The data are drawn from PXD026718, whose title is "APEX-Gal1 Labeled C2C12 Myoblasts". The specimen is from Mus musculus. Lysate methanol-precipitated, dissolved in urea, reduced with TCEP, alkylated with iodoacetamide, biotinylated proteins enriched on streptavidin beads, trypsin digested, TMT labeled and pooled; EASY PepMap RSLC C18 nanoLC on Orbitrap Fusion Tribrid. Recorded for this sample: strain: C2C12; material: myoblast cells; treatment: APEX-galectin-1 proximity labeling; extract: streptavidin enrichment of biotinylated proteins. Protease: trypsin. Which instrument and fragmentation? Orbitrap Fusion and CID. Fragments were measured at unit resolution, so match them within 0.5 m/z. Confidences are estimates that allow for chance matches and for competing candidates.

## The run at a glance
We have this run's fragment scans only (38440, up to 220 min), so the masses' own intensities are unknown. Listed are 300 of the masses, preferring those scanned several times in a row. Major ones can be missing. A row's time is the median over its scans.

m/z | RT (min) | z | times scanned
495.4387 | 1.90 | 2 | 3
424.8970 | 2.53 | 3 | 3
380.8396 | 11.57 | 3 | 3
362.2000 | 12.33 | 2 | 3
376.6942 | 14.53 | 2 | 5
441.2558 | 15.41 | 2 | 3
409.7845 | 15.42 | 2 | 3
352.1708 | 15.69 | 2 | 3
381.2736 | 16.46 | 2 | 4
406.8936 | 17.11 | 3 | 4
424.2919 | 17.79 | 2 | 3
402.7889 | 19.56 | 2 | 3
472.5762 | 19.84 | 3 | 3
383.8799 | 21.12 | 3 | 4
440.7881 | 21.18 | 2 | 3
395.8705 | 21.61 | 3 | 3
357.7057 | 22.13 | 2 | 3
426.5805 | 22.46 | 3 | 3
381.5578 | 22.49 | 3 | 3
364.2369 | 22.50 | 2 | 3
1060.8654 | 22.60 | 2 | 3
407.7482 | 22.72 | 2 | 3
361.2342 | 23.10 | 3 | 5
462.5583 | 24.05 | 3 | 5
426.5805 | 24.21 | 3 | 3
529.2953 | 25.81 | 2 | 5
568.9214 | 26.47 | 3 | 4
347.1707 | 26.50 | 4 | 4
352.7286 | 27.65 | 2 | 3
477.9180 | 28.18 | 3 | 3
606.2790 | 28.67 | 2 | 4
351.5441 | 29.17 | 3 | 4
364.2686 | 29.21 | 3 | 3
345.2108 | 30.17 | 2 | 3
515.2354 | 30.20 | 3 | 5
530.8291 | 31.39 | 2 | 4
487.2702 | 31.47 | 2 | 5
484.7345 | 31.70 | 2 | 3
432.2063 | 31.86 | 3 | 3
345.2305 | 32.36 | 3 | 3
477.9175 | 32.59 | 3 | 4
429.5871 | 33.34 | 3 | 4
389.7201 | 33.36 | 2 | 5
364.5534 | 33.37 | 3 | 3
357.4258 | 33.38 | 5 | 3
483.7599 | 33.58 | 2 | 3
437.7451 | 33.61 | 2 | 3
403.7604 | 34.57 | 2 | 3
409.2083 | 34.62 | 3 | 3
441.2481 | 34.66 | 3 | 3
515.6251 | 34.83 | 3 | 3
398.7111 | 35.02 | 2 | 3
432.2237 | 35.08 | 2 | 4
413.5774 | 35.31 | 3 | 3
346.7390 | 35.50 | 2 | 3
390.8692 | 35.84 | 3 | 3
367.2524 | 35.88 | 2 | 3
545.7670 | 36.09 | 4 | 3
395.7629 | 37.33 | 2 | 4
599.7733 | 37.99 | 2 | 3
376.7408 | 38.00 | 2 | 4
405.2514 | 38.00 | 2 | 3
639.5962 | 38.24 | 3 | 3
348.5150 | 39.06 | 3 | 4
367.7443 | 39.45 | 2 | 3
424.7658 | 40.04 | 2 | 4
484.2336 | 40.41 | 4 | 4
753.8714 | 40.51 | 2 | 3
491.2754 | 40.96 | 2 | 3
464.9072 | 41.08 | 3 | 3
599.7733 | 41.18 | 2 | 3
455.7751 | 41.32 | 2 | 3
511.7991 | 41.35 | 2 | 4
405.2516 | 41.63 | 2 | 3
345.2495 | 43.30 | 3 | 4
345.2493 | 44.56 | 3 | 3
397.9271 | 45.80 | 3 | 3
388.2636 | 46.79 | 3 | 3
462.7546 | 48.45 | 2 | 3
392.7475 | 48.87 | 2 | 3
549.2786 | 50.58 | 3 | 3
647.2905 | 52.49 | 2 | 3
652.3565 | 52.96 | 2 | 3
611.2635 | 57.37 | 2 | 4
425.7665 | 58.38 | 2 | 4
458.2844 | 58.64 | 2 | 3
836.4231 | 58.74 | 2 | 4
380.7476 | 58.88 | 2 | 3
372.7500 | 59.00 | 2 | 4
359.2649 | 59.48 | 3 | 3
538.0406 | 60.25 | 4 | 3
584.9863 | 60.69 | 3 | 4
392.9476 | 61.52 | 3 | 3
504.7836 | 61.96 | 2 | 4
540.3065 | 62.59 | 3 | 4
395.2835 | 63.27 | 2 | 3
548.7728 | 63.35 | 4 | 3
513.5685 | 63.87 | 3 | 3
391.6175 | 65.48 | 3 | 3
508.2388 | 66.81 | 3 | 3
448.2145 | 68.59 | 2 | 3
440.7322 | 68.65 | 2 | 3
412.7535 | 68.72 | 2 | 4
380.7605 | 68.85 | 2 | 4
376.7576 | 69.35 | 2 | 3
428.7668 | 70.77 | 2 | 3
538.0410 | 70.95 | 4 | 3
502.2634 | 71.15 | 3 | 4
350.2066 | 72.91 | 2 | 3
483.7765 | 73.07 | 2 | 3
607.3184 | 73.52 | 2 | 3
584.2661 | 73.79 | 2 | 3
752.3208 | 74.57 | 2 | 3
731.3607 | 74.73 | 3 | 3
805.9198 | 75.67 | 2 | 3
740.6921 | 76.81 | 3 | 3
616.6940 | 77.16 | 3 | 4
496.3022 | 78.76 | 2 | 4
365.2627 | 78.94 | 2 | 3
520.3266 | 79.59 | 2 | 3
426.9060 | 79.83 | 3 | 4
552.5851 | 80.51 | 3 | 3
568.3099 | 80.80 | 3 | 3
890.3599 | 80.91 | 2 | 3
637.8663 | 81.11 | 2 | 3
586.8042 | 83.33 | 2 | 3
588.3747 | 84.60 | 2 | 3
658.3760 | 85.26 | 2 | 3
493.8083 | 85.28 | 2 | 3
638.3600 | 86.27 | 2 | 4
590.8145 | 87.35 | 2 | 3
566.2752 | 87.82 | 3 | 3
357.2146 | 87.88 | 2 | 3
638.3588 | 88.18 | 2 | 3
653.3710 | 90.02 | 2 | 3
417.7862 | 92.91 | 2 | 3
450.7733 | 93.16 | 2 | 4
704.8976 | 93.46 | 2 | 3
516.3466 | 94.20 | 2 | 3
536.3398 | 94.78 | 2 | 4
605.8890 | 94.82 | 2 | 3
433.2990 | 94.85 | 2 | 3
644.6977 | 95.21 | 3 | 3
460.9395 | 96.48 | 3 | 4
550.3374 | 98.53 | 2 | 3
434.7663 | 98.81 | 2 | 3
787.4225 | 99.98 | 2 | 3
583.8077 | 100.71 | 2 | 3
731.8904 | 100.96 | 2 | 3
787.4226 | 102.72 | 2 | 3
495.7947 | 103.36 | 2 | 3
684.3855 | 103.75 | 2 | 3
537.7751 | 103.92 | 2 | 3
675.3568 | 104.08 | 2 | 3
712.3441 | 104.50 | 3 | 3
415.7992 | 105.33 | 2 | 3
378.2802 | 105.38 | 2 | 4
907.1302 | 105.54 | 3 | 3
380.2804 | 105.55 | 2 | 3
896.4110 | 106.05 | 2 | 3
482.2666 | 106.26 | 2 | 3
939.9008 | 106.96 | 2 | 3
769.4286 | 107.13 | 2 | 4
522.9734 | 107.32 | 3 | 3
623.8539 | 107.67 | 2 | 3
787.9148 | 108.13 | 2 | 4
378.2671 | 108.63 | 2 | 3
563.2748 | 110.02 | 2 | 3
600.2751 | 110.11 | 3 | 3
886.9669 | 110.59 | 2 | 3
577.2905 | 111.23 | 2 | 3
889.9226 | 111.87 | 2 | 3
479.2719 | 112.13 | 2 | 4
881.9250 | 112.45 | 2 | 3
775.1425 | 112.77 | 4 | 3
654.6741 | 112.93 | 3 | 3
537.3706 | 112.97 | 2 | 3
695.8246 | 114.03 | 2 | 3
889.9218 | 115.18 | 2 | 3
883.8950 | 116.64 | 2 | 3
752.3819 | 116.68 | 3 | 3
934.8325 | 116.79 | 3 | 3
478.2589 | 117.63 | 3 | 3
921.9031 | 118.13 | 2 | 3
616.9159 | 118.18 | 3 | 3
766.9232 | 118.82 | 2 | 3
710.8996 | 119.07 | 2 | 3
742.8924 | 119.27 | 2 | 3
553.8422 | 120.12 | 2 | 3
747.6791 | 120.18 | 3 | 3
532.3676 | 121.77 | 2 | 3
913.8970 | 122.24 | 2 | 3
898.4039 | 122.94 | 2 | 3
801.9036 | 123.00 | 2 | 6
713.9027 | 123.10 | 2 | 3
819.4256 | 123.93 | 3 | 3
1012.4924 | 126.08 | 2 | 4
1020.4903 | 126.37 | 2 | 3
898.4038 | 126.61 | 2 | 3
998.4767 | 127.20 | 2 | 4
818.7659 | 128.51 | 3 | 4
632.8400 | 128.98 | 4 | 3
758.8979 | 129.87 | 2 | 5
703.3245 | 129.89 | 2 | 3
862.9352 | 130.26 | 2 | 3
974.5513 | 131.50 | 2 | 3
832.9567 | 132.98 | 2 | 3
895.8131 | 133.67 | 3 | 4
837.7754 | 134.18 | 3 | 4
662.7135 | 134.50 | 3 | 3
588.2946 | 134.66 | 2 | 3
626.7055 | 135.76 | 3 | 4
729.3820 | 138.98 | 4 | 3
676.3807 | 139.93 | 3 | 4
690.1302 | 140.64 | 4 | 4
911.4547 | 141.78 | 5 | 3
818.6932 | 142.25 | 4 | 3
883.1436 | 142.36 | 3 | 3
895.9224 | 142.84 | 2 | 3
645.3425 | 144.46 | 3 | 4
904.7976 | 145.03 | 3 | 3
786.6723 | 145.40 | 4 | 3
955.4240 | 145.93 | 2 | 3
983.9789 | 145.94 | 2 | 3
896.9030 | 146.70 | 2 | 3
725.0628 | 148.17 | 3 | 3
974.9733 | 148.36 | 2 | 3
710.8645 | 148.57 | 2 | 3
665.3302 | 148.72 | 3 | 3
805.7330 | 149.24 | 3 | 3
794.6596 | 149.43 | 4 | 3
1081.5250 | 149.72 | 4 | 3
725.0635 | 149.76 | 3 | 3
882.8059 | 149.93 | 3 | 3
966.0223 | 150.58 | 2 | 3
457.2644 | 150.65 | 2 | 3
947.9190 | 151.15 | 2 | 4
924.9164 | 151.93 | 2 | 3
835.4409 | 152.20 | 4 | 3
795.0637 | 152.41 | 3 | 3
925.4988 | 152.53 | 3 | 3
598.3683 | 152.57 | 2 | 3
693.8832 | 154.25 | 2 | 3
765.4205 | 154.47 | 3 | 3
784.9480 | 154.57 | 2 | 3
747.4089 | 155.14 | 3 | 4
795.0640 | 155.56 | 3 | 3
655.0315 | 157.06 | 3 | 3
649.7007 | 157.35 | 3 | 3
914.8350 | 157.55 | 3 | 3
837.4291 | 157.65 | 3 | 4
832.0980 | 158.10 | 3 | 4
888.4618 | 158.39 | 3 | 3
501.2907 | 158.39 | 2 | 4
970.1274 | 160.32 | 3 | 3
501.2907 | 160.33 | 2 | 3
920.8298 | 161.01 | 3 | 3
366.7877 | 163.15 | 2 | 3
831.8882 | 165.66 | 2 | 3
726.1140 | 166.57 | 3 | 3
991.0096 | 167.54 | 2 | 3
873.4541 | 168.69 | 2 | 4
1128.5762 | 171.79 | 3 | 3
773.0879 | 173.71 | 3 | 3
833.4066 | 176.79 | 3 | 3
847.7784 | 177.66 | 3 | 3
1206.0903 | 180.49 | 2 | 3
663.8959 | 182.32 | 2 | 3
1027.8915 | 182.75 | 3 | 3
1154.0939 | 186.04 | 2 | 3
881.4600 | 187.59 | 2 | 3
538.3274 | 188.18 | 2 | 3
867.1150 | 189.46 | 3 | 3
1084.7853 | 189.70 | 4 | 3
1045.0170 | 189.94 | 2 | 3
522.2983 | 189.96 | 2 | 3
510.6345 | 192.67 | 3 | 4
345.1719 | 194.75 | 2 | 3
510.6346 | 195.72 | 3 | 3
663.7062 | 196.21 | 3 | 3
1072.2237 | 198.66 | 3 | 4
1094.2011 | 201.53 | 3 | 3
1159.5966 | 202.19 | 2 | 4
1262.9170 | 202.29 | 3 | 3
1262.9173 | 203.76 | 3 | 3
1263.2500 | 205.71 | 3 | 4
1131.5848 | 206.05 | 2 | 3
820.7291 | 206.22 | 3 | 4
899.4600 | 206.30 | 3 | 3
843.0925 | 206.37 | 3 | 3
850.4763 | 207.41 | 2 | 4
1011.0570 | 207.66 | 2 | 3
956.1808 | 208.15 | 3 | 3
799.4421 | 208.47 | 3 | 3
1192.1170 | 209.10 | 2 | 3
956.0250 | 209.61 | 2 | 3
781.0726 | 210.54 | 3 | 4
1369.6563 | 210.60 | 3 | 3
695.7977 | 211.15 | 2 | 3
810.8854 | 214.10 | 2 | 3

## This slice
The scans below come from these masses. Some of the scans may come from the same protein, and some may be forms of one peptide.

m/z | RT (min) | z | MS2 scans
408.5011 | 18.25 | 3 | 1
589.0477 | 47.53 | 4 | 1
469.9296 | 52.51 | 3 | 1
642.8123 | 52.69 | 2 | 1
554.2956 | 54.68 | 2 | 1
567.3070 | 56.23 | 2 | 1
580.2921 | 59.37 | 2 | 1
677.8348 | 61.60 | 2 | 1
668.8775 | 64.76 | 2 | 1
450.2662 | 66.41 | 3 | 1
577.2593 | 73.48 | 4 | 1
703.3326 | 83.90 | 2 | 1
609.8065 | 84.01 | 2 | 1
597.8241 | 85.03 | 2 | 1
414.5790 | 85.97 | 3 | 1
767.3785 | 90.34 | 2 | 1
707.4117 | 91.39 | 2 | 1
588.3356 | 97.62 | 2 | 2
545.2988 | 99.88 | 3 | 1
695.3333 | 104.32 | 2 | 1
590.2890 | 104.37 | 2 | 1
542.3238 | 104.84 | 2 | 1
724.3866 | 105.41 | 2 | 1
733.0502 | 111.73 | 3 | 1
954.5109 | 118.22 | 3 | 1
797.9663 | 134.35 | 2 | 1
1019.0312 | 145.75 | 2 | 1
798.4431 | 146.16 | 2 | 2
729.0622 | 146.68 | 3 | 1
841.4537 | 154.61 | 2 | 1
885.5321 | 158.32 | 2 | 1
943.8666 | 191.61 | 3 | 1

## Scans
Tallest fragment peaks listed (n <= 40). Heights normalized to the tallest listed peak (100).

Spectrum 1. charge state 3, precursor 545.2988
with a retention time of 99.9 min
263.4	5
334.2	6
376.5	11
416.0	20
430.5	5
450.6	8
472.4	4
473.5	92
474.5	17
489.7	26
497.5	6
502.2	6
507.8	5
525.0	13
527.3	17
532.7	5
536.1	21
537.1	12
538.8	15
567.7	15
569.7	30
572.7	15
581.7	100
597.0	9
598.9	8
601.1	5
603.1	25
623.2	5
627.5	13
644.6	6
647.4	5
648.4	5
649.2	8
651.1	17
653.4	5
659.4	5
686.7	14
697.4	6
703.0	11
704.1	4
Peaks accounted for: y1 +K(tmt) at 376.5; y2 +P at 473.5; y3 2+ +K(tmt) at 416.0; y4 2+ +F at 489.7; y5 2+ +C(cam) at 569.7; y6 2+ +Y at 651.1; y7 2+ +A at 686.7; b3 +FDA at 334.2; b7 2+ at 581.7; y2 iso1 at 474.5
Hits: {"FDAYC(cam)FK(tmt)PK(tmt)": 0.99}

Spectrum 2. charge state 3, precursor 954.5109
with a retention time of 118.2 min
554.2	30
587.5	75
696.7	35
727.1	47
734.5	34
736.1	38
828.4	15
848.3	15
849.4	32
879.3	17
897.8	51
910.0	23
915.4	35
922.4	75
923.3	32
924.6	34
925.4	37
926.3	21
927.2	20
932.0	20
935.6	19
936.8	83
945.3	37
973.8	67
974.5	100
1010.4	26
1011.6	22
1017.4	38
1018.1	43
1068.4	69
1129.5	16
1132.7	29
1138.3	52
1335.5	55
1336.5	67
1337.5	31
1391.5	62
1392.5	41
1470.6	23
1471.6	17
Peaks accounted for: y3 +PNK(tmt) at 587.5; y4 +F at 734.5; y5 +D at 849.4; y10 at 1391.5; y10 2+ at 696.7; y12 2+ +TK(tmt) at 925.4; y13 2+ +P at 974.5; y14 2+ +S at 1017.4; y15 2+ +T at 1068.4; y16 2+ +E at 1132.7; y19 3+ +EEL at 879.3; b7 at 828.4; b8 +S at 915.4; b11 +PTK(tmt) at 1470.6; b11 2+ at 736.1; b18 2+ at 1138.3; b11-H2O 2+ or b6 at 727.1; b18-NH3 2+ or b18-H2O 2+ at 1129.5; y10 iso1 at 1392.5; b11 iso1 at 1471.6
Hits: {"LLEELETSPTK(tmt)PETSQDFPNK(tmt)": 0.90}

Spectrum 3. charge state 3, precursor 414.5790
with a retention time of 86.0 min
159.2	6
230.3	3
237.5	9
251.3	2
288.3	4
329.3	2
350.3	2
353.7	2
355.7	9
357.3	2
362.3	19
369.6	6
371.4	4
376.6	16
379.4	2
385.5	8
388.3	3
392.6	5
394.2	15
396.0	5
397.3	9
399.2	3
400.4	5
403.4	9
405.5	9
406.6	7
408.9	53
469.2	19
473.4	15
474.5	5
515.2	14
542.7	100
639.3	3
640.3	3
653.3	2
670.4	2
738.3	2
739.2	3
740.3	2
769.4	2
Peaks accounted for: y2 +PK(tmt) at 473.4; y6 2+ at 469.2; y7 2+ +F at 542.7; y7 3+ at 362.3; b2 +GT at 159.2; b6 at 670.4; b7 +V at 769.4; b7 2+ at 385.5; b3-H2O at 288.3; y2 2+ or y4 3+ at 237.5; y1 or b7-H2O 2+ at 376.6; parent-H2O 3+ at 408.9; y2 iso1 at 474.5
Hits: {"GTFNIHVPK(tmt)": 0.90}

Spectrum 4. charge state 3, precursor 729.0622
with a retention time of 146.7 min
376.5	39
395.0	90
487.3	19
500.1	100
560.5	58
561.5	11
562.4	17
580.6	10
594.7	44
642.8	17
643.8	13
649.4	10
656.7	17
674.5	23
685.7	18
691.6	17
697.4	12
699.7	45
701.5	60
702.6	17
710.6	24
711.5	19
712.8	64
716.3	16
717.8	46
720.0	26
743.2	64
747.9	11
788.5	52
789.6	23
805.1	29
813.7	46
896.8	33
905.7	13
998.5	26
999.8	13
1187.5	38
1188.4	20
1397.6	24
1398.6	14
Peaks accounted for: y1 +K(tmt) at 376.5; y3 +PS at 560.5; y4 +N at 674.5; y8 2+ at 580.6; b14 2+ at 813.7; b16 2+ +PS at 905.7; b16-H2O 2+ at 896.8; b13-H2O 2+ or b13-NH3 2+ at 747.9; y3 iso1 at 561.5
Hits: {"SIHLFIDSLLNEENPSK(tmt)": 0.75, "another sequence or form": 0.25}

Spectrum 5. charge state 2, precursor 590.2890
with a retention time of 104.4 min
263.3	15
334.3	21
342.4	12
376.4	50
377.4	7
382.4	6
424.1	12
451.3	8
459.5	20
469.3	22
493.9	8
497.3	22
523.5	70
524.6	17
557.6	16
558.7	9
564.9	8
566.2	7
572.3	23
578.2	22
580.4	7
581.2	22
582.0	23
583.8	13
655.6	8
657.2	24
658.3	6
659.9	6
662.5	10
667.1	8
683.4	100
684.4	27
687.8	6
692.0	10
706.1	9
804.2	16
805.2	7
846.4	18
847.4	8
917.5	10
Relative to scan 1, the neutral mass is about 454.31 Da lighter. Recurring here: that scan's b3 and y1. Moved by the same mass, divided by the ion's charge: scan 1's y6 2+ to 424.1 (y4 2+ here), y7 2+ to 459.5 (y5 2+ here).
Peaks accounted for: y1 +K(tmt) at 376.4; y2 +F at 523.5; y3 +C(cam) at 683.4; y4 +Y at 846.4; y4 2+ at 424.1; y5 +A at 917.5; y5 2+ at 459.5; b2 +FD at 263.3; b3 +A at 334.3; b4 +Y at 497.3; b5 +C(cam) at 657.2; b6 +F at 804.2; parent-H2O 2+ at 581.2; y1 iso1 at 377.4; y2 iso1 at 524.6; b5 iso1 at 658.3; y3 iso1 at 684.4; b6 iso1 at 805.2; y4 iso1 at 847.4
Hits: {"FDAYC(cam)FK(tmt)": 0.95}

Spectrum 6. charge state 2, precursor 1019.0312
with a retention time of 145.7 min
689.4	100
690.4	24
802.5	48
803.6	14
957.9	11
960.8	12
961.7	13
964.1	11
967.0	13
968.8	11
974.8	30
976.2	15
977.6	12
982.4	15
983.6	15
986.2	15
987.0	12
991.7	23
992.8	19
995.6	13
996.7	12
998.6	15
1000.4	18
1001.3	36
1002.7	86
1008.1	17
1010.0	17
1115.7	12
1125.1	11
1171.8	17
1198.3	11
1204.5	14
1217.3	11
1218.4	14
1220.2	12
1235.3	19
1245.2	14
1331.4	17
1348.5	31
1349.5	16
Peaks accounted for: y7 at 689.4; y8 +L at 802.5; y10 +TV at 1002.7; b12 at 1348.5; parent-H2O 2+ at 1010.0; y7 iso1 at 690.4; y8 iso1 at 803.6; b12 iso1 at 1349.5
Hits: {"NLFLTGNQM(ox)TVLPAGAFAR": 0.60, "another sequence or form": 0.40}

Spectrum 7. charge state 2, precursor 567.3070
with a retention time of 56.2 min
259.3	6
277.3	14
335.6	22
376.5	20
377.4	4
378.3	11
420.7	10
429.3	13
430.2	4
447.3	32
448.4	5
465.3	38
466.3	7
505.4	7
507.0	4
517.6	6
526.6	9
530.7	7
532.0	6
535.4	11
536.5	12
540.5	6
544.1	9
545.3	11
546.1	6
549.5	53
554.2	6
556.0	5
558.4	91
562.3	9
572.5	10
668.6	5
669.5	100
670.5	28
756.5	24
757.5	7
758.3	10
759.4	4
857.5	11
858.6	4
Peaks accounted for: y1 +K(tmt) at 376.5; y3 +PV at 572.5; y4 +P at 669.5; y4 2+ at 335.6; y5 +S at 756.5; y6 +T at 857.5; y6 2+ at 429.3; b2 +M(ox)E at 277.3; b3 +T at 378.3; b4 +S at 465.3; b5 +P at 562.3; b7 +PV at 758.3; b2-H2O at 259.3; b4-H2O at 447.3; parent-H2O 2+ at 558.4; y1 iso1 at 377.4; b4-H2O iso1 at 448.4; b4 iso1 at 466.3; y4 iso1 at 670.5; y5 iso1 at 757.5; b7 iso1 at 759.4; y6 iso1 at 858.6
Hits: {"M(ox)ETSPPVK(tmt)": 0.99}

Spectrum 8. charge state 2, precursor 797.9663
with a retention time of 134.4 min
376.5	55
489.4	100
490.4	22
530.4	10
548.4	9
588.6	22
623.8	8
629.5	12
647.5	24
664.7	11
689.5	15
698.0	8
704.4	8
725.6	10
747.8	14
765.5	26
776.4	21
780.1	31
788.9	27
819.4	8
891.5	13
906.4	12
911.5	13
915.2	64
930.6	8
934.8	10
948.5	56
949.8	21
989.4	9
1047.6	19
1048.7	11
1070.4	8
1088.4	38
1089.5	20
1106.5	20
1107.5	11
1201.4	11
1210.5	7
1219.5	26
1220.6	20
Peaks accounted for: y1 +K(tmt) at 376.5; y2 +L at 489.4; y3 +V at 588.6; y4 +T at 689.5; y5 +S at 776.4; y6 +D at 891.5; y7 +G at 948.5; y8 +V at 1047.6; y9 +Y at 1210.5; y11 2+ +IA at 698.0; b5 at 548.4; b6 +V at 647.5; b7 +G at 704.4; b8 +D at 819.4; b9 +S at 906.4; b11 +TV at 1106.5; b12 +L at 1219.5; y7-H2O at 930.6; b5-H2O at 530.4; b6-H2O at 629.5; b10-H2O at 989.4; b11-H2O at 1088.4; parent-H2O 2+ at 788.9; y2 iso1 at 490.4; y8 iso1 at 1048.7; b11-H2O iso1 at 1089.5; b11 iso1 at 1107.5; b12 iso1 at 1220.6
Hits: {"SLIAYVGDSTVLK(tmt)": 0.99}

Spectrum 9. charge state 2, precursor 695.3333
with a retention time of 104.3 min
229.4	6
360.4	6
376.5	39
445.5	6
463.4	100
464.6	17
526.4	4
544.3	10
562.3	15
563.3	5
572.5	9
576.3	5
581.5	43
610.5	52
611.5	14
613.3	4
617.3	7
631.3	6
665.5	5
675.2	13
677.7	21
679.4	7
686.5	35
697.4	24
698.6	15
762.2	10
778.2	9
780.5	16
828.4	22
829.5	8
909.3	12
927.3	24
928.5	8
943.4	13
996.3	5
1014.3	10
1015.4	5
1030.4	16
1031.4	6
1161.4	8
Peaks accounted for: y1 +K(tmt) at 376.5; y2 +S at 463.4; y3 +F at 610.5; y4 +S at 697.4; y5 +M at 828.4; y6 +D at 943.4; y7 +S at 1030.4; y8 +M at 1161.4; y8 2+ at 581.5; b2 +VE at 229.4; b3 +M at 360.4; b5 +SD at 562.3; b7 +MS at 780.5; b8 +F at 927.3; b9 +S at 1014.3; y2-H2O at 445.5; y4-H2O at 679.4; y8-H2O 2+ at 572.5; b5-H2O at 544.3; b6-H2O at 675.2; b7-H2O at 762.2; b8-H2O at 909.3; b9-H2O at 996.3; parent-H2O 2+ at 686.5; y2 iso1 at 464.6; b5 iso1 at 563.3; y3 iso1 at 611.5; y5 iso1 at 829.5; b8 iso1 at 928.5; b9 iso1 at 1015.4; y7 iso1 at 1031.4
Hits: {"VEMSDMSFSK(tmt)": 0.99}

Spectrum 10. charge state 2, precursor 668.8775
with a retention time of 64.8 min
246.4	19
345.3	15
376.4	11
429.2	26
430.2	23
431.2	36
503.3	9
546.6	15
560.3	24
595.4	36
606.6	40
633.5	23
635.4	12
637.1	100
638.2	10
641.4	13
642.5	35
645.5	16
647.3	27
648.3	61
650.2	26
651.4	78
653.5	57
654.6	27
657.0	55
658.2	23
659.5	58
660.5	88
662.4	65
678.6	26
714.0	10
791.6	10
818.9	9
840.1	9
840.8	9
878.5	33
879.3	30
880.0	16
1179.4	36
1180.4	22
Peaks accounted for: y1 +K(tmt) at 376.4; y4 +NTS at 678.6; y5 +I at 791.6; y6 +S at 878.5; b1 +(tmt)-D at 345.3; b4 +NSI at 659.5; b4-H2O at 641.4; a2 at 431.2; b3 or y3-H2O at 546.6
Hits: {"(tmt)-DNSINTSK(tmt)": 0.98}

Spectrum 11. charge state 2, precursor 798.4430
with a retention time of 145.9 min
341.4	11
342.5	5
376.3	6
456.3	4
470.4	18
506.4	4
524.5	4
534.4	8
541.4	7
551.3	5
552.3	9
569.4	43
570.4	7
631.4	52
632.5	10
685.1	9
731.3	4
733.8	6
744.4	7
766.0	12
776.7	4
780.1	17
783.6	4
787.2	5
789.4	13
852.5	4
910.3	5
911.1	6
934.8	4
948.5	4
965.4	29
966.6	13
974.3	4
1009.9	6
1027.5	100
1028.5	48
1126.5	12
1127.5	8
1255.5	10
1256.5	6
Peaks accounted for: y4 at 534.4; y5 +P at 631.4; y6 +L at 744.4; y9 +PAD at 1027.5; y10 +V at 1126.5; y11 +E at 1255.5; y12 2+ +L at 685.1; b3 +NLL at 341.4; b4 +E at 470.4; b5 +V at 569.4; b8 +PAD at 852.5; b9 +L at 965.4; b5-H2O at 551.3; b5-NH3 at 552.3; b9-NH3 at 948.5; a5 at 541.4; parent-H2O 2+ at 789.4; b5 iso1 at 570.4; y5 iso1 at 632.5; b9 iso1 at 966.6; y9 iso1 at 1028.5; y10 iso1 at 1127.5; y11 iso1 at 1256.5
Hits: {"NLLEVPADLPPYVR": 0.99}

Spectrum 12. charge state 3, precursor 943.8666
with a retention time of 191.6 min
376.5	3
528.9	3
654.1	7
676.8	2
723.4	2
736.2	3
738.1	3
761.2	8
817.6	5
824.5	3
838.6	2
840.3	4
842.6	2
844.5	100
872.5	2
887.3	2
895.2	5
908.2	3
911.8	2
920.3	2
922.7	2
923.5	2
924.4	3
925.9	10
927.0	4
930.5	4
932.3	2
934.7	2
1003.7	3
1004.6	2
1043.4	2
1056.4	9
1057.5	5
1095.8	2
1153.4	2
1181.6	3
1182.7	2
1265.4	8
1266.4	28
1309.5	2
Peaks accounted for: y1 +K(tmt) at 376.5; y6 at 872.5; y8 +PS at 1056.4; y8 2+ at 528.9; y10 2+ +HL at 654.1; y12 2+ +TI at 761.2; y13 2+ +I at 817.6; y16 2+ +LQM at 1003.7; y20 2+ at 1181.6; y22 3+ +PA at 844.5; b8 at 824.5; y8 iso1 at 1057.5
Hits: {"WLPAGDALLQMITIHLPSPVTAQK(tmt)": 0.99}

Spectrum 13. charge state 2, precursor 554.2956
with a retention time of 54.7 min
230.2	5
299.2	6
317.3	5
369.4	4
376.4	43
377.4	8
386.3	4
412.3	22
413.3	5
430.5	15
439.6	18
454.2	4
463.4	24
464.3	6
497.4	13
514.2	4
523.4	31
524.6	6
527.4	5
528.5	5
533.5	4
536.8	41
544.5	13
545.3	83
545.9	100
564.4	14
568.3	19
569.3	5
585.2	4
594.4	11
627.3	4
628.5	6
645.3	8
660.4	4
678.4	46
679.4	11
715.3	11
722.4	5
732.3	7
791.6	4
Compared with scan 10, this peptide measures about 229.16 Da lighter. The peaks in common include scan 10's y1, y4 and y5. Moved by the same mass: that scan's b4 to 430.5.
Peaks accounted for: y1 +K(tmt) at 376.4; y2 +S at 463.4; y3 +T at 564.4; y4 +N at 678.4; y5 +I at 791.6; b2 +DN at 230.2; b3 +S at 317.3; b4 +I at 430.5; b5 +N at 544.5; b6 +T at 645.3; b7 +S at 732.3; y4-H2O at 660.4; b3-H2O at 299.2; b4-H2O at 412.3; b5-NH3 at 527.4; b6-H2O at 627.3; b6-NH3 at 628.5; b7-NH3 at 715.3; parent-H2O 2+ at 545.3; y1 iso1 at 377.4; y2 iso1 at 464.3; y4 iso1 at 679.4
Hits: {"DNSINTSK(tmt)": 0.99}

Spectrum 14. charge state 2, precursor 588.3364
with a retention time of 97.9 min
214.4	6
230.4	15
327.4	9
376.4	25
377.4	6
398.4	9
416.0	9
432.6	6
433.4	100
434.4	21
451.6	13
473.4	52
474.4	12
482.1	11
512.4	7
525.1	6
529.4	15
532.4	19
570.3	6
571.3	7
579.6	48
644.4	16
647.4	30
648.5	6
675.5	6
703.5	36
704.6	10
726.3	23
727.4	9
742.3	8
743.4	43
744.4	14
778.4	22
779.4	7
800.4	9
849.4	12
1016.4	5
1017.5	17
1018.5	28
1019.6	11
Peaks accounted for: y1 +K(tmt) at 376.4; y2 +G at 433.4; y3 +V at 532.4; y4 +D at 647.4; y5 +M at 778.4; y6 +A at 849.4; y7 2+ +L at 482.1; b2 +VN at 214.4; b3 +L at 327.4; b4 +A at 398.4; b5 +M at 529.4; b6 +D at 644.4; b7 +V at 743.4; b8 +G at 800.4; b5-NH3 at 512.4; b7-NH3 at 726.3; parent-H2O 2+ at 579.6; y1 iso1 at 377.4; y2 iso1 at 434.4; y4 iso1 at 648.5; b7-NH3 iso1 at 727.4; b7 iso1 at 744.4; y5 iso1 at 779.4
Hits: {"VNLAMDVGK(tmt)": 0.99}

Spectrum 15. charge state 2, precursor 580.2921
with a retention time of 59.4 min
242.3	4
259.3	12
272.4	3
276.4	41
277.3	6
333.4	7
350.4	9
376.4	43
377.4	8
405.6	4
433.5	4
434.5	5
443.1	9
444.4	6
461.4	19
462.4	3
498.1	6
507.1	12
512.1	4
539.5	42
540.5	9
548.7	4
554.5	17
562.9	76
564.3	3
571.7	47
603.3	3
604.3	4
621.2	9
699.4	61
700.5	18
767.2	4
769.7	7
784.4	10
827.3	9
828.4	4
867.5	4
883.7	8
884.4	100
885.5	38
Peaks accounted for: y1 +K(tmt) at 376.4; y2 +Y at 539.5; y3 +C(cam) at 699.4; y4 +Q at 827.3; y5 +G at 884.4; y5 2+ at 443.1; y6 2+ +Q at 507.1; b2 +FQ at 276.4; b3 +G at 333.4; b4 +Q at 461.4; b5 +C(cam) at 621.2; b6 +Y at 784.4; y5-NH3 at 867.5; b2-NH3 at 259.3; b4-NH3 at 444.4; b5-H2O at 603.3; b5-NH3 at 604.3; parent-H2O 2+ at 571.7; y1 iso1 at 377.4; b4 iso1 at 462.4; y2 iso1 at 540.5; y3 iso1 at 700.5; y4 iso1 at 828.4; y5 iso1 at 885.5
Hits: {"FQGQC(cam)YK(tmt)": 0.99}

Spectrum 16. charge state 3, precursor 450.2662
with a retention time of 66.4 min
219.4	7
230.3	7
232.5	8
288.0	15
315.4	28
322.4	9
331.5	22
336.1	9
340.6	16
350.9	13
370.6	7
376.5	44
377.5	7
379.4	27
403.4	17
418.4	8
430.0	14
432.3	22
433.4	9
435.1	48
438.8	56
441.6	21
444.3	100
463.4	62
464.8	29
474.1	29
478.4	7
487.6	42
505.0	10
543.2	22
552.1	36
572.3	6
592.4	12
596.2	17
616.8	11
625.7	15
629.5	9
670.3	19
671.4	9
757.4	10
Peaks accounted for: y1 +K(tmt) at 376.5; y2 +S at 463.4; y2 2+ at 232.5; y3 +E at 592.4; y7 2+ at 474.1; y8 2+ +R at 552.1; y9 2+ +F at 625.7; b3 +VFR at 403.4; b6 +PGL at 670.3; b6 2+ at 336.1; b7 +S at 757.4; b7 2+ at 379.4; b9 2+ +ES at 487.6; b9-H2O 2+ at 478.4; y1 iso1 at 377.5; b6 iso1 at 671.4
Hits: {"VFRPGLSESK(tmt)": 0.95}

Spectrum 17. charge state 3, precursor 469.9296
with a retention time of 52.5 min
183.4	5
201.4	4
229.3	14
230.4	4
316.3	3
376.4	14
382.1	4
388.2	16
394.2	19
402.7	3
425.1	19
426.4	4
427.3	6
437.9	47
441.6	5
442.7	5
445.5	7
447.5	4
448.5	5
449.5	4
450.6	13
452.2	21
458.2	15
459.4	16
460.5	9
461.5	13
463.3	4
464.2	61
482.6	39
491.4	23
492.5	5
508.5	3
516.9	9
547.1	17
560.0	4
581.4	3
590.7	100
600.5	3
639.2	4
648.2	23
Peaks accounted for: y1 +K(tmt) at 376.4; y2 +D at 491.4; y3 2+ +K(tmt) at 425.1; y4 2+ +D at 482.6; y5 2+ +E at 547.1; y6 2+ +S at 590.7; y6 3+ at 394.2; y7 2+ +D at 648.2; b2 +LD at 229.3; b3 +S at 316.3; b4 +E at 445.5; b6 2+ +DK(tmt) at 459.4; b7 2+ +D at 516.9; b4-H2O at 427.3; b6-H2O 2+ at 450.6; parent-H2O 3+ at 464.2; y2 iso1 at 492.5
Hits: {"LDSEDK(tmt)DK(tmt)": 0.99}

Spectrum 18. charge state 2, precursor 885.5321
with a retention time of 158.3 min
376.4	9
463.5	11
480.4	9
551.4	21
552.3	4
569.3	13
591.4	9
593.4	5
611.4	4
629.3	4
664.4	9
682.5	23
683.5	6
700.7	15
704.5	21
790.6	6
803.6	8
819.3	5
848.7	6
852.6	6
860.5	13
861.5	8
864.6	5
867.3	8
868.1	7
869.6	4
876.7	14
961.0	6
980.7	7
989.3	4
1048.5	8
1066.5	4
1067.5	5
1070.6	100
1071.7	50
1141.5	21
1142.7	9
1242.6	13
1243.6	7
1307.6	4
Peaks accounted for: y1 +K(tmt) at 376.4; y2 +S at 463.5; y3 +Q at 591.4; y4 +L at 704.5; y5 +V at 803.6; y6 +G at 860.5; y8 +PL at 1070.6; y9 +A at 1141.5; y10 +T at 1242.6; b6 at 629.3; b7 +A at 700.7; b11 at 1066.5; b6-H2O at 611.4; b7-H2O at 682.5; b11-H2O at 1048.5; parent-H2O 2+ at 876.7; b7-H2O iso1 at 683.5; y6 iso1 at 861.5; y8 iso1 at 1071.7; y9 iso1 at 1142.7; y10 iso1 at 1243.6
Hits: {"LSVDLTAPLGVLQSK(tmt)": 0.99}

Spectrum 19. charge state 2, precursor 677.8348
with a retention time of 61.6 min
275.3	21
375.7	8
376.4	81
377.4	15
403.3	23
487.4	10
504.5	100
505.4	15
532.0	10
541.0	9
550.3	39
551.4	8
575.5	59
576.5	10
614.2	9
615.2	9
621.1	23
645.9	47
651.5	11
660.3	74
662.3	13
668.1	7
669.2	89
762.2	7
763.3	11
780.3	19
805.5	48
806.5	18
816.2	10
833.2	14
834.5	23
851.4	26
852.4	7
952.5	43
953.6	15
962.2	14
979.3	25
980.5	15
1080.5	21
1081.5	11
Peaks accounted for: y1 +K(tmt) at 376.4; y2 +Q at 504.5; y3 +A at 575.5; y5 +ET at 805.5; y6 +F at 952.5; y7 +Q at 1080.5; y7 2+ at 541.0; y8 2+ +C(cam) at 621.1; b2 +NC(cam) at 275.3; b3 +Q at 403.3; b4 +F at 550.3; b6 +ET at 780.3; b7 +A at 851.4; b8 +Q at 979.3; y2-NH3 at 487.4; b5-NH3 at 662.3; b6-H2O at 762.2; b6-NH3 at 763.3; b7-NH3 at 834.5; parent-H2O 2+ at 669.2; y1 iso1 at 377.4; y2 iso1 at 505.4; b4 iso1 at 551.4; y3 iso1 at 576.5; y5 iso1 at 806.5; b7 iso1 at 852.4; y6 iso1 at 953.6; b8 iso1 at 980.5; y7 iso1 at 1081.5
Hits: {"NC(cam)QFETAQK(tmt)": 0.99}

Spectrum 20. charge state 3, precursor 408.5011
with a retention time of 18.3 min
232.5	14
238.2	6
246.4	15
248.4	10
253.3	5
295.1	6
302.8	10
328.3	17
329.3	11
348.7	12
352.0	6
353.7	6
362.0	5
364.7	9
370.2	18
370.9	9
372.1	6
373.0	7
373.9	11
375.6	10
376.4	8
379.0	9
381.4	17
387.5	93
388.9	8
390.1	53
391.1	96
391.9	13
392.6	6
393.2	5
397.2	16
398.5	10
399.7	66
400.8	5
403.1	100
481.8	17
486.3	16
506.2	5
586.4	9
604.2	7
Peaks accounted for: y3 2+ +HYR at 238.2; y5 2+ +GY at 348.7; y7 2+ +M(ox)E at 486.3; b2 +DH at 253.3; b5 +M(ox)EG at 586.4; b6 2+ +Y at 375.6
Hits: {"DHM(ox)EGYHYR": 0.85, "another sequence or form": 0.15}

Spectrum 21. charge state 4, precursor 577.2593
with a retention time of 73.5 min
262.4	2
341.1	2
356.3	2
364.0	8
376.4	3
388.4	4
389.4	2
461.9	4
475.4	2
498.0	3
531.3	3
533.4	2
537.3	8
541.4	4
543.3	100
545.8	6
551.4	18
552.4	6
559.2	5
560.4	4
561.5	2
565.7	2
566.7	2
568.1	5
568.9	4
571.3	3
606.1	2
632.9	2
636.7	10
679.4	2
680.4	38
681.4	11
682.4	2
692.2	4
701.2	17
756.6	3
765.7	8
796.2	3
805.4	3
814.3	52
Peaks accounted for: y5 2+ at 364.0; y9 2+ at 636.7; y10 2+ +E at 701.2; y12 2+ +PE at 814.3; y12 3+ at 543.3; b2 +(tmt)-GT at 388.4; b3 +Y at 551.4; b4 +E at 680.4; y4-H2O at 571.3; b3-H2O at 533.4; y12-H2O 3+ or y12-NH3 3+ at 537.3; b3 iso1 at 552.4; b4 iso1 at 681.4
Hits: {"(tmt)-GTYEPEEDWEDHREER": 0.90}

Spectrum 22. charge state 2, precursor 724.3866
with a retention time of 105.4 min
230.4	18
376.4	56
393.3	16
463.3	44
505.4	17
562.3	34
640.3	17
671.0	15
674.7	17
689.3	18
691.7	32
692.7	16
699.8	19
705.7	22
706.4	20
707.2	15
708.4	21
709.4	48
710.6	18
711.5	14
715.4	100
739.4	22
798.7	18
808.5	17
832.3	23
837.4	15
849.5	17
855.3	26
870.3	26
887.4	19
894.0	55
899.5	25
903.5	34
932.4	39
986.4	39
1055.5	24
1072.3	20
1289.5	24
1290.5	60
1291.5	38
Peaks accounted for: y1 +K(tmt) at 376.4; y2 +E at 505.4; y3 +G at 562.3; y4 +F at 709.4; y5 +V at 808.5; y7 +SC(cam) at 1055.5; b1 +(tmt)-Y at 393.3; b3 +SC(cam) at 640.3; b4 +V at 739.4; b7 +FGE at 1072.3; parent-H2O 2+ at 715.4
Hits: {"(tmt)-YSC(cam)VFGEK(tmt)": 0.99}

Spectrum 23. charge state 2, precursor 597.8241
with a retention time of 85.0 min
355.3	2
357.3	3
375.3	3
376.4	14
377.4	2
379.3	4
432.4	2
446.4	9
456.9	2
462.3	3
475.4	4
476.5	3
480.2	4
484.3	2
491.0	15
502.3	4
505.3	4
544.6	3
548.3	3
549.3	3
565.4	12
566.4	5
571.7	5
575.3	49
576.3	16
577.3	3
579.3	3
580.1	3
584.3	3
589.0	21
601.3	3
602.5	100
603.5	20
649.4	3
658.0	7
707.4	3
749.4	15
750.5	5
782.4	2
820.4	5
Peaks accounted for: y1 +K(tmt) at 376.4; y2 +E at 505.3; y3 +P at 602.5; y4 +F at 749.4; y6 2+ +C(cam)A at 491.0; b4 at 446.4; b3-H2O at 357.3; b5-H2O at 575.3; a5 at 565.4; parent-H2O 2+ at 589.0; y1 iso1 at 377.4; b5-H2O iso1 at 576.3; y3 iso1 at 603.5; y4 iso1 at 750.5
Hits: {"LTC(cam)AFPEK(tmt)": 0.99}

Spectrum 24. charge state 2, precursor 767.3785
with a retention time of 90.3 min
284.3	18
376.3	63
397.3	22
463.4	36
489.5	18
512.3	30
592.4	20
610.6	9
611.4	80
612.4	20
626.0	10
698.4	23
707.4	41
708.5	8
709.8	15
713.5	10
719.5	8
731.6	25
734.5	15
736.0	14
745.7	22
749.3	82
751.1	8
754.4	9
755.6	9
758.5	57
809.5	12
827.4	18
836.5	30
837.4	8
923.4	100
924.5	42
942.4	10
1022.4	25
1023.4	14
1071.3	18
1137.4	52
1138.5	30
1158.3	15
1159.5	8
Peaks accounted for: y1 +K(tmt) at 376.3; y2 +S at 463.4; y3 +E at 592.4; y4 +D at 707.4; y5 +E at 836.5; y6 +S at 923.4; y7 +V at 1022.4; y8 +D at 1137.4; y9 2+ +L at 626.0; b3 +DPA at 284.3; b4 +L at 397.3; b5 +D at 512.3; b6 +V at 611.4; b7 +S at 698.4; b8 +E at 827.4; b9 +D at 942.4; b10 +E at 1071.3; b11 +S at 1158.3; b8-H2O at 809.5; parent-H2O 2+ at 758.5; b6 iso1 at 612.4; y4 iso1 at 708.5; y5 iso1 at 837.4; y6 iso1 at 924.5; y7 iso1 at 1023.4; y8 iso1 at 1138.5; b11 iso1 at 1159.5
Hits: {"DPALDVSEDESK(tmt)": 0.99}

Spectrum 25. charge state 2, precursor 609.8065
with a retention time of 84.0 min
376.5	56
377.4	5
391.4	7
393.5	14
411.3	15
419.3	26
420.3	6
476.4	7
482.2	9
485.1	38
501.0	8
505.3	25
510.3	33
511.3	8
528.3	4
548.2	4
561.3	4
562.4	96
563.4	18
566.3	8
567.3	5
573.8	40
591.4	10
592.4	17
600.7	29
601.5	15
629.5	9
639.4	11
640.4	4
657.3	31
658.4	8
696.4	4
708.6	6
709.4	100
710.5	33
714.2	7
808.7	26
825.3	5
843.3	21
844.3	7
Relative to scan 22, the neutral mass is about 229.16 Da lighter. Recurring here: scan 22's y1, y2, y3, y4 and y5. Moved by the same mass: that scan's b3 to 411.3, b4 to 510.3, b7 to 843.3.
Peaks accounted for: y1 +K(tmt) at 376.5; y2 +E at 505.3; y3 +G at 562.4; y4 +F at 709.4; y5 +V at 808.7; y6 2+ +C(cam) at 485.1; y7 2+ +S at 528.3; b3 +YSC(cam) at 411.3; b4 +V at 510.3; b5 +F at 657.3; b6 +G at 714.2; b7 +E at 843.3; b5-H2O at 639.4; b6-H2O at 696.4; b7-H2O at 825.3; parent-H2O 2+ at 600.7; y1 iso1 at 377.4; b4 iso1 at 511.3; y3 iso1 at 563.4; b5-H2O iso1 at 640.4; b5 iso1 at 658.4; y4 iso1 at 710.5; b7 iso1 at 844.3
Hits: {"YSC(cam)VFGEK(tmt)": 0.99}

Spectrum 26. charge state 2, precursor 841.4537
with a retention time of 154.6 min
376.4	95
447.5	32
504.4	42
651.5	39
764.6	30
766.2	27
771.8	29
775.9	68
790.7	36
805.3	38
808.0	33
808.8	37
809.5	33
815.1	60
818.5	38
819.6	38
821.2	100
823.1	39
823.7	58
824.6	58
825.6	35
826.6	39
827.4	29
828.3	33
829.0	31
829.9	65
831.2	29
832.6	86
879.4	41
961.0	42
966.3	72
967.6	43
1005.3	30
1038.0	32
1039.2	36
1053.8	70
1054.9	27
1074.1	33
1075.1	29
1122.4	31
Peaks accounted for: y1 +K(tmt) at 376.4; y2 +Q at 504.4; y3 +F at 651.5; y4 +L at 764.6; parent-H2O 2+ at 832.6
Hits: {"LFDALNEDLFQK(tmt)": 0.99}

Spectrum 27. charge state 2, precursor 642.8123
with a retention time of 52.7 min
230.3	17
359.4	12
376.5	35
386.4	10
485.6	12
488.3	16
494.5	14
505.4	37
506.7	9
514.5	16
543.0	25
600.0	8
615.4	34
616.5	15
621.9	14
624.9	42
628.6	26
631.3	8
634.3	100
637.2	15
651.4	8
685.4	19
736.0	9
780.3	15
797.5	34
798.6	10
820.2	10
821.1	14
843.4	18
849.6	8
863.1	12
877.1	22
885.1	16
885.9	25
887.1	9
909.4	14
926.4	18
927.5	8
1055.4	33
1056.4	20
Peaks accounted for: y1 +K(tmt) at 376.5; y2 +E at 505.4; y4 +YE at 797.5; y5 +E at 926.4; y6 +E at 1055.4; b2 +TQ at 230.3; b4 +EE at 488.3; b5 +Y at 651.4; b6 +E at 780.3; b7 +E at 909.4; b3 or y1-NH3 at 359.4; y4 iso1 at 798.6; y5 iso1 at 927.5; y6 iso1 at 1056.4
Hits: {"TQEEYEEK(tmt)": 0.99}

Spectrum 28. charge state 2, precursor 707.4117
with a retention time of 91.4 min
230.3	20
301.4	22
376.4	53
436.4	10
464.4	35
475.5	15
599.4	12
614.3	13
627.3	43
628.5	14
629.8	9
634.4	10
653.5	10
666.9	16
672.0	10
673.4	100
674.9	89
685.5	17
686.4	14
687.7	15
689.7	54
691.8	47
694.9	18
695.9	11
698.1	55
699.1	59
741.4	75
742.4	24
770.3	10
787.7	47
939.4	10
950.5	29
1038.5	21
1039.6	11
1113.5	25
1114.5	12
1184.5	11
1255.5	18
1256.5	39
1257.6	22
Peaks accounted for: y1 +K(tmt) at 376.4; y2 +V at 475.5; y4 +PT at 673.4; y5 +N at 787.7; y6 +Y at 950.5; y7 +Y at 1113.5; b1 +(tmt)-A at 301.4; b2 +Y at 464.4; b3 +Y at 627.3; b4 +N at 741.4; b6 +PT at 939.4; b7 +V at 1038.5; a2 at 436.4; a3 at 599.4; parent-H2O 2+ at 698.1; b3 iso1 at 628.5; b4 iso1 at 742.4; b7 iso1 at 1039.6; y7 iso1 at 1114.5
Hits: {"(tmt)-AYYNPTVK(tmt)": 0.99}

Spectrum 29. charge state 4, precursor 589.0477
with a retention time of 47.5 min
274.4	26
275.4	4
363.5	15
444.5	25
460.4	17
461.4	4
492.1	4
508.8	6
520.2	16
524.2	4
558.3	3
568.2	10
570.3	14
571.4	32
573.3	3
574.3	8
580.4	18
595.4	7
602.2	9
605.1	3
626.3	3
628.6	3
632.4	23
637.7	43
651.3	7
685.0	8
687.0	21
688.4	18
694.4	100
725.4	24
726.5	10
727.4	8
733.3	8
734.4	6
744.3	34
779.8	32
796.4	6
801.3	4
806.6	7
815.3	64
Peaks accounted for: y2 +VR at 274.4; y4 +GE at 460.4; y6 +HQ at 725.4; y6 2+ at 363.5; y7 +A at 796.4; y12 2+ at 605.1; b5 2+ at 444.5; b8 2+ +EEG at 602.2; b9 2+ +A at 637.7; b10 2+ +V at 687.0; b11 2+ +N at 744.3; b12 2+ +A at 779.8; b12 3+ at 520.2; b13 2+ +A at 815.3; b15 3+ +HQ at 632.4; b17 3+ +GE at 694.4; y5-H2O at 570.3; y4 iso1 at 461.4; y6 iso1 at 726.5
Hits: {"(tmt)-KREEDEEGAVNAAHQGEVR": 0.80, "K(tmt)REEDEEGAVNAAHQGEVR": 0.15}

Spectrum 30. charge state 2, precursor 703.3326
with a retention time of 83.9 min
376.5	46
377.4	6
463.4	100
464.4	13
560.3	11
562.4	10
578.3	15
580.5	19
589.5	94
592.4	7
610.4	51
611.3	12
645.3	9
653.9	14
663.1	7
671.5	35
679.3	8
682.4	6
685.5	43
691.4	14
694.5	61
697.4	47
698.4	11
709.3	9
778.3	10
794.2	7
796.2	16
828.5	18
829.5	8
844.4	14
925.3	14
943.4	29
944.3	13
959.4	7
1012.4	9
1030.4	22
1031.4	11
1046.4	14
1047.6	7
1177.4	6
Against scan 9, the neutral mass is about 16.00 Da heavier. Recurring here: that scan's y2, y3 and y4. Moved by the same mass: that scan's b7 to 796.2, b8 to 943.4, b9 to 1030.4, y5 to 844.4, y6 to 959.4.
Peaks accounted for: y2 +SK(tmt) at 463.4; y3 +F at 610.4; y4 +S at 697.4; y5 +M(ox) at 844.4; y6 +D at 959.4; y7 +S at 1046.4; y8 +M at 1177.4; y8 2+ at 589.5; y9 2+ +E at 653.9; b6 at 709.3; b7 +S at 796.2; b8 +F at 943.4; b9 +S at 1030.4; y3-H2O at 592.4; y8-H2O 2+ at 580.5; b7-H2O at 778.3; b8-H2O at 925.3; b9-H2O at 1012.4; parent-H2O 2+ at 694.5; y2 iso1 at 464.4; y3 iso1 at 611.3; y4 iso1 at 698.4; b8 iso1 at 944.3; b9 iso1 at 1031.4
Hits: {"VEMSDM(ox)SFSK(tmt)": 0.90, "VEM(ox)SDMSFSK(tmt)": 0.10}

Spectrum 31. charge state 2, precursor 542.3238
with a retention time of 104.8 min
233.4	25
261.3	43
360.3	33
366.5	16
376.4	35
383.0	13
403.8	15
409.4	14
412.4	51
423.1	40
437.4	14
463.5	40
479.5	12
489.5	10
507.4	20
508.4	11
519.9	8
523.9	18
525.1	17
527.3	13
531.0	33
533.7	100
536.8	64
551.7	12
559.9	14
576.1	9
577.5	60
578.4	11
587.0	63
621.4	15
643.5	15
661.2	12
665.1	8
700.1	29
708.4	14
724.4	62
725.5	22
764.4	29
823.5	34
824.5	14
Peaks accounted for: y1 +K(tmt) at 376.4; y2 +S at 463.5; y3 +N at 577.5; y4 +F at 724.4; y5 +V at 823.5; y5 2+ at 412.4; b2 +FI at 261.3; b3 +V at 360.3; b4 +F at 507.4; b5 +N at 621.4; b6 +S at 708.4; b4-H2O at 489.5; a2 at 233.4; parent-H2O 2+ at 533.7; y3 iso1 at 578.4; y4 iso1 at 725.5; y5 iso1 at 824.5
Hits: {"FIVFNSK(tmt)": 0.98}

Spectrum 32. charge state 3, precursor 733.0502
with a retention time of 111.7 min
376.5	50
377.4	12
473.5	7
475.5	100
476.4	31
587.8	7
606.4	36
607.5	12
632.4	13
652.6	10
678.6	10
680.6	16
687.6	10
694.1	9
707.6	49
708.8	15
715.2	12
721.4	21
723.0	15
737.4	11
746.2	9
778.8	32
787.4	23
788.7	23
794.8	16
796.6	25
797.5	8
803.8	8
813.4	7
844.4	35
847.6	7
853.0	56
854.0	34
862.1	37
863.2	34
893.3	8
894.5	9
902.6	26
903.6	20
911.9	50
Peaks accounted for: y1 +K(tmt) at 376.5; y2 +V at 475.5; y3 +M at 606.4; y4 +T at 707.6; b15 2+ at 746.2; b16 2+ +T at 796.6; b17 2+ +M at 862.1; b18 2+ +V at 911.9; b14-H2O 2+ at 680.6; b16-H2O 2+ at 787.4; b17-H2O 2+ at 853.0; b18-H2O 2+ at 902.6; y1 iso1 at 377.4; y2 iso1 at 476.4; y3 iso1 at 607.5
Hits: {"VSVPTHPDDVGDASLTMVK(tmt)": 0.70, "another sequence or form": 0.30}

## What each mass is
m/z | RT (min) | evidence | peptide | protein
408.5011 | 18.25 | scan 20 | DHM(ox)EGYHYR | Tpbg
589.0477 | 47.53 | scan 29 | (tmt)-KREEDEEGAVNAAHQGEVR (site uncertain) | a variant or close relative of Vcan
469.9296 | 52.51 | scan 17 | LDSEDK(tmt)DK(tmt) | Eef2
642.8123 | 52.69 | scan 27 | TQEEYEEK(tmt) | Vcan
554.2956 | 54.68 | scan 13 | DNSINTSK(tmt) | Vcan
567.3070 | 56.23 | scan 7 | M(ox)ETSPPVK(tmt) | Vcan
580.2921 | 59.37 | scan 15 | FQGQC(cam)YK(tmt) | Vcan
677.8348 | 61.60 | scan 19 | NC(cam)QFETAQK(tmt) | Adam17
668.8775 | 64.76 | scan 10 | (tmt)-DNSINTSK(tmt) | Vcan
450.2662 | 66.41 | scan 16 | VFRPGLSESK(tmt) | Hspa13
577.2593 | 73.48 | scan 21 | (tmt)-GTYEPEEDWEDHREER | Aqp5
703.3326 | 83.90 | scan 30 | VEMSDM(ox)SFSK(tmt) (site uncertain) | B2m
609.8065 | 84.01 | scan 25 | YSC(cam)VFGEK(tmt) | Emb
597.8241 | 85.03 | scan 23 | LTC(cam)AFPEK(tmt) | Tpbg
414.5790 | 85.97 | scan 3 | GTFNIHVPK(tmt) | Emb
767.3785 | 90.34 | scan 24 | DPALDVSEDESK(tmt) | Vcan
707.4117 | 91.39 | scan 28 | (tmt)-AYYNPTVK(tmt) | Adam17
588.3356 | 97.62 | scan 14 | VNLAMDVGK(tmt) | Pkm
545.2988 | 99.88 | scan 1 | FDAYC(cam)FK(tmt)PK(tmt) | Vcan
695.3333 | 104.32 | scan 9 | VEMSDMSFSK(tmt) | B2m
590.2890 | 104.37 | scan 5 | FDAYC(cam)FK(tmt) | Vcan
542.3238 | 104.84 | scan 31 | FIVFNSK(tmt) | Emb (or a close relative)
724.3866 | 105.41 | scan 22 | (tmt)-YSC(cam)VFGEK(tmt) | Emb
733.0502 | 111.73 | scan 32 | VSVPTHPDDVGDASLTMVK(tmt) (uncertain) | Vcan, if the peptide is right
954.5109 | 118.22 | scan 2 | LLEELETSPTK(tmt)PETSQDFPNK(tmt) | Vcan
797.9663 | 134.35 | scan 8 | SLIAYVGDSTVLK(tmt) | Emb
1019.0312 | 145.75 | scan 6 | NLFLTGNQM(ox)TVLPAGAFAR (uncertain) | Tpbg, if the peptide is right
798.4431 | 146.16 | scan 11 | NLLEVPADLPPYVR | Tpbg
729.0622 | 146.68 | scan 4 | SIHLFIDSLLNEENPSK(tmt) (uncertain) | Lpl, if the peptide is right
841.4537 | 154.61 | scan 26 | LFDALNEDLFQK(tmt) | Hspa13
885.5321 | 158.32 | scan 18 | LSVDLTAPLGVLQSK(tmt) | Mybbp1a
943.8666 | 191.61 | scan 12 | WLPAGDALLQMITIHLPSPVTAQK(tmt) | Eef2

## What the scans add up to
- Scans 1, 2, 5, 7, 10, 13, 15, 24, 27 and 29: 9 peptides of Versican core protein (Vcan, Q62059) or of its close relatives. Scan 32 may belong here too.
- Scans 3, 8, 22, 25 and 31: 4 peptides of Embigin (Emb, P21995). These scans cover residues 132-138, 143-150, 154-162 and 169-181 of its 330 residues. 1 of the peptides could also come from a close relative.
- Scans 11, 20 and 23: 3 peptides of Trophoblast glycoprotein (Tpbg, Q9Z0L0). These scans cover residues 81-94, 327-334 and 400-408 of its 426 residues. Scan 6 may belong here too.
- Scans 12 and 17: 2 peptides of Elongation factor 2 (Eef2, P58252). These scans cover residues 323-330 and 343-366 of its 858 residues.
- Scans 16 and 26: 2 peptides of Heat shock 70 kDa protein 13 (Hspa13, Q8BM72). These scans cover residues 344-353 and 369-380 of its 471 residues.
- Scans 19 and 28: 2 peptides of Disintegrin and metalloproteinase domain-containing protein 17 (Adam17, Q9Z0F8). These scans cover residues 368-375 and 524-532 of its 827 residues.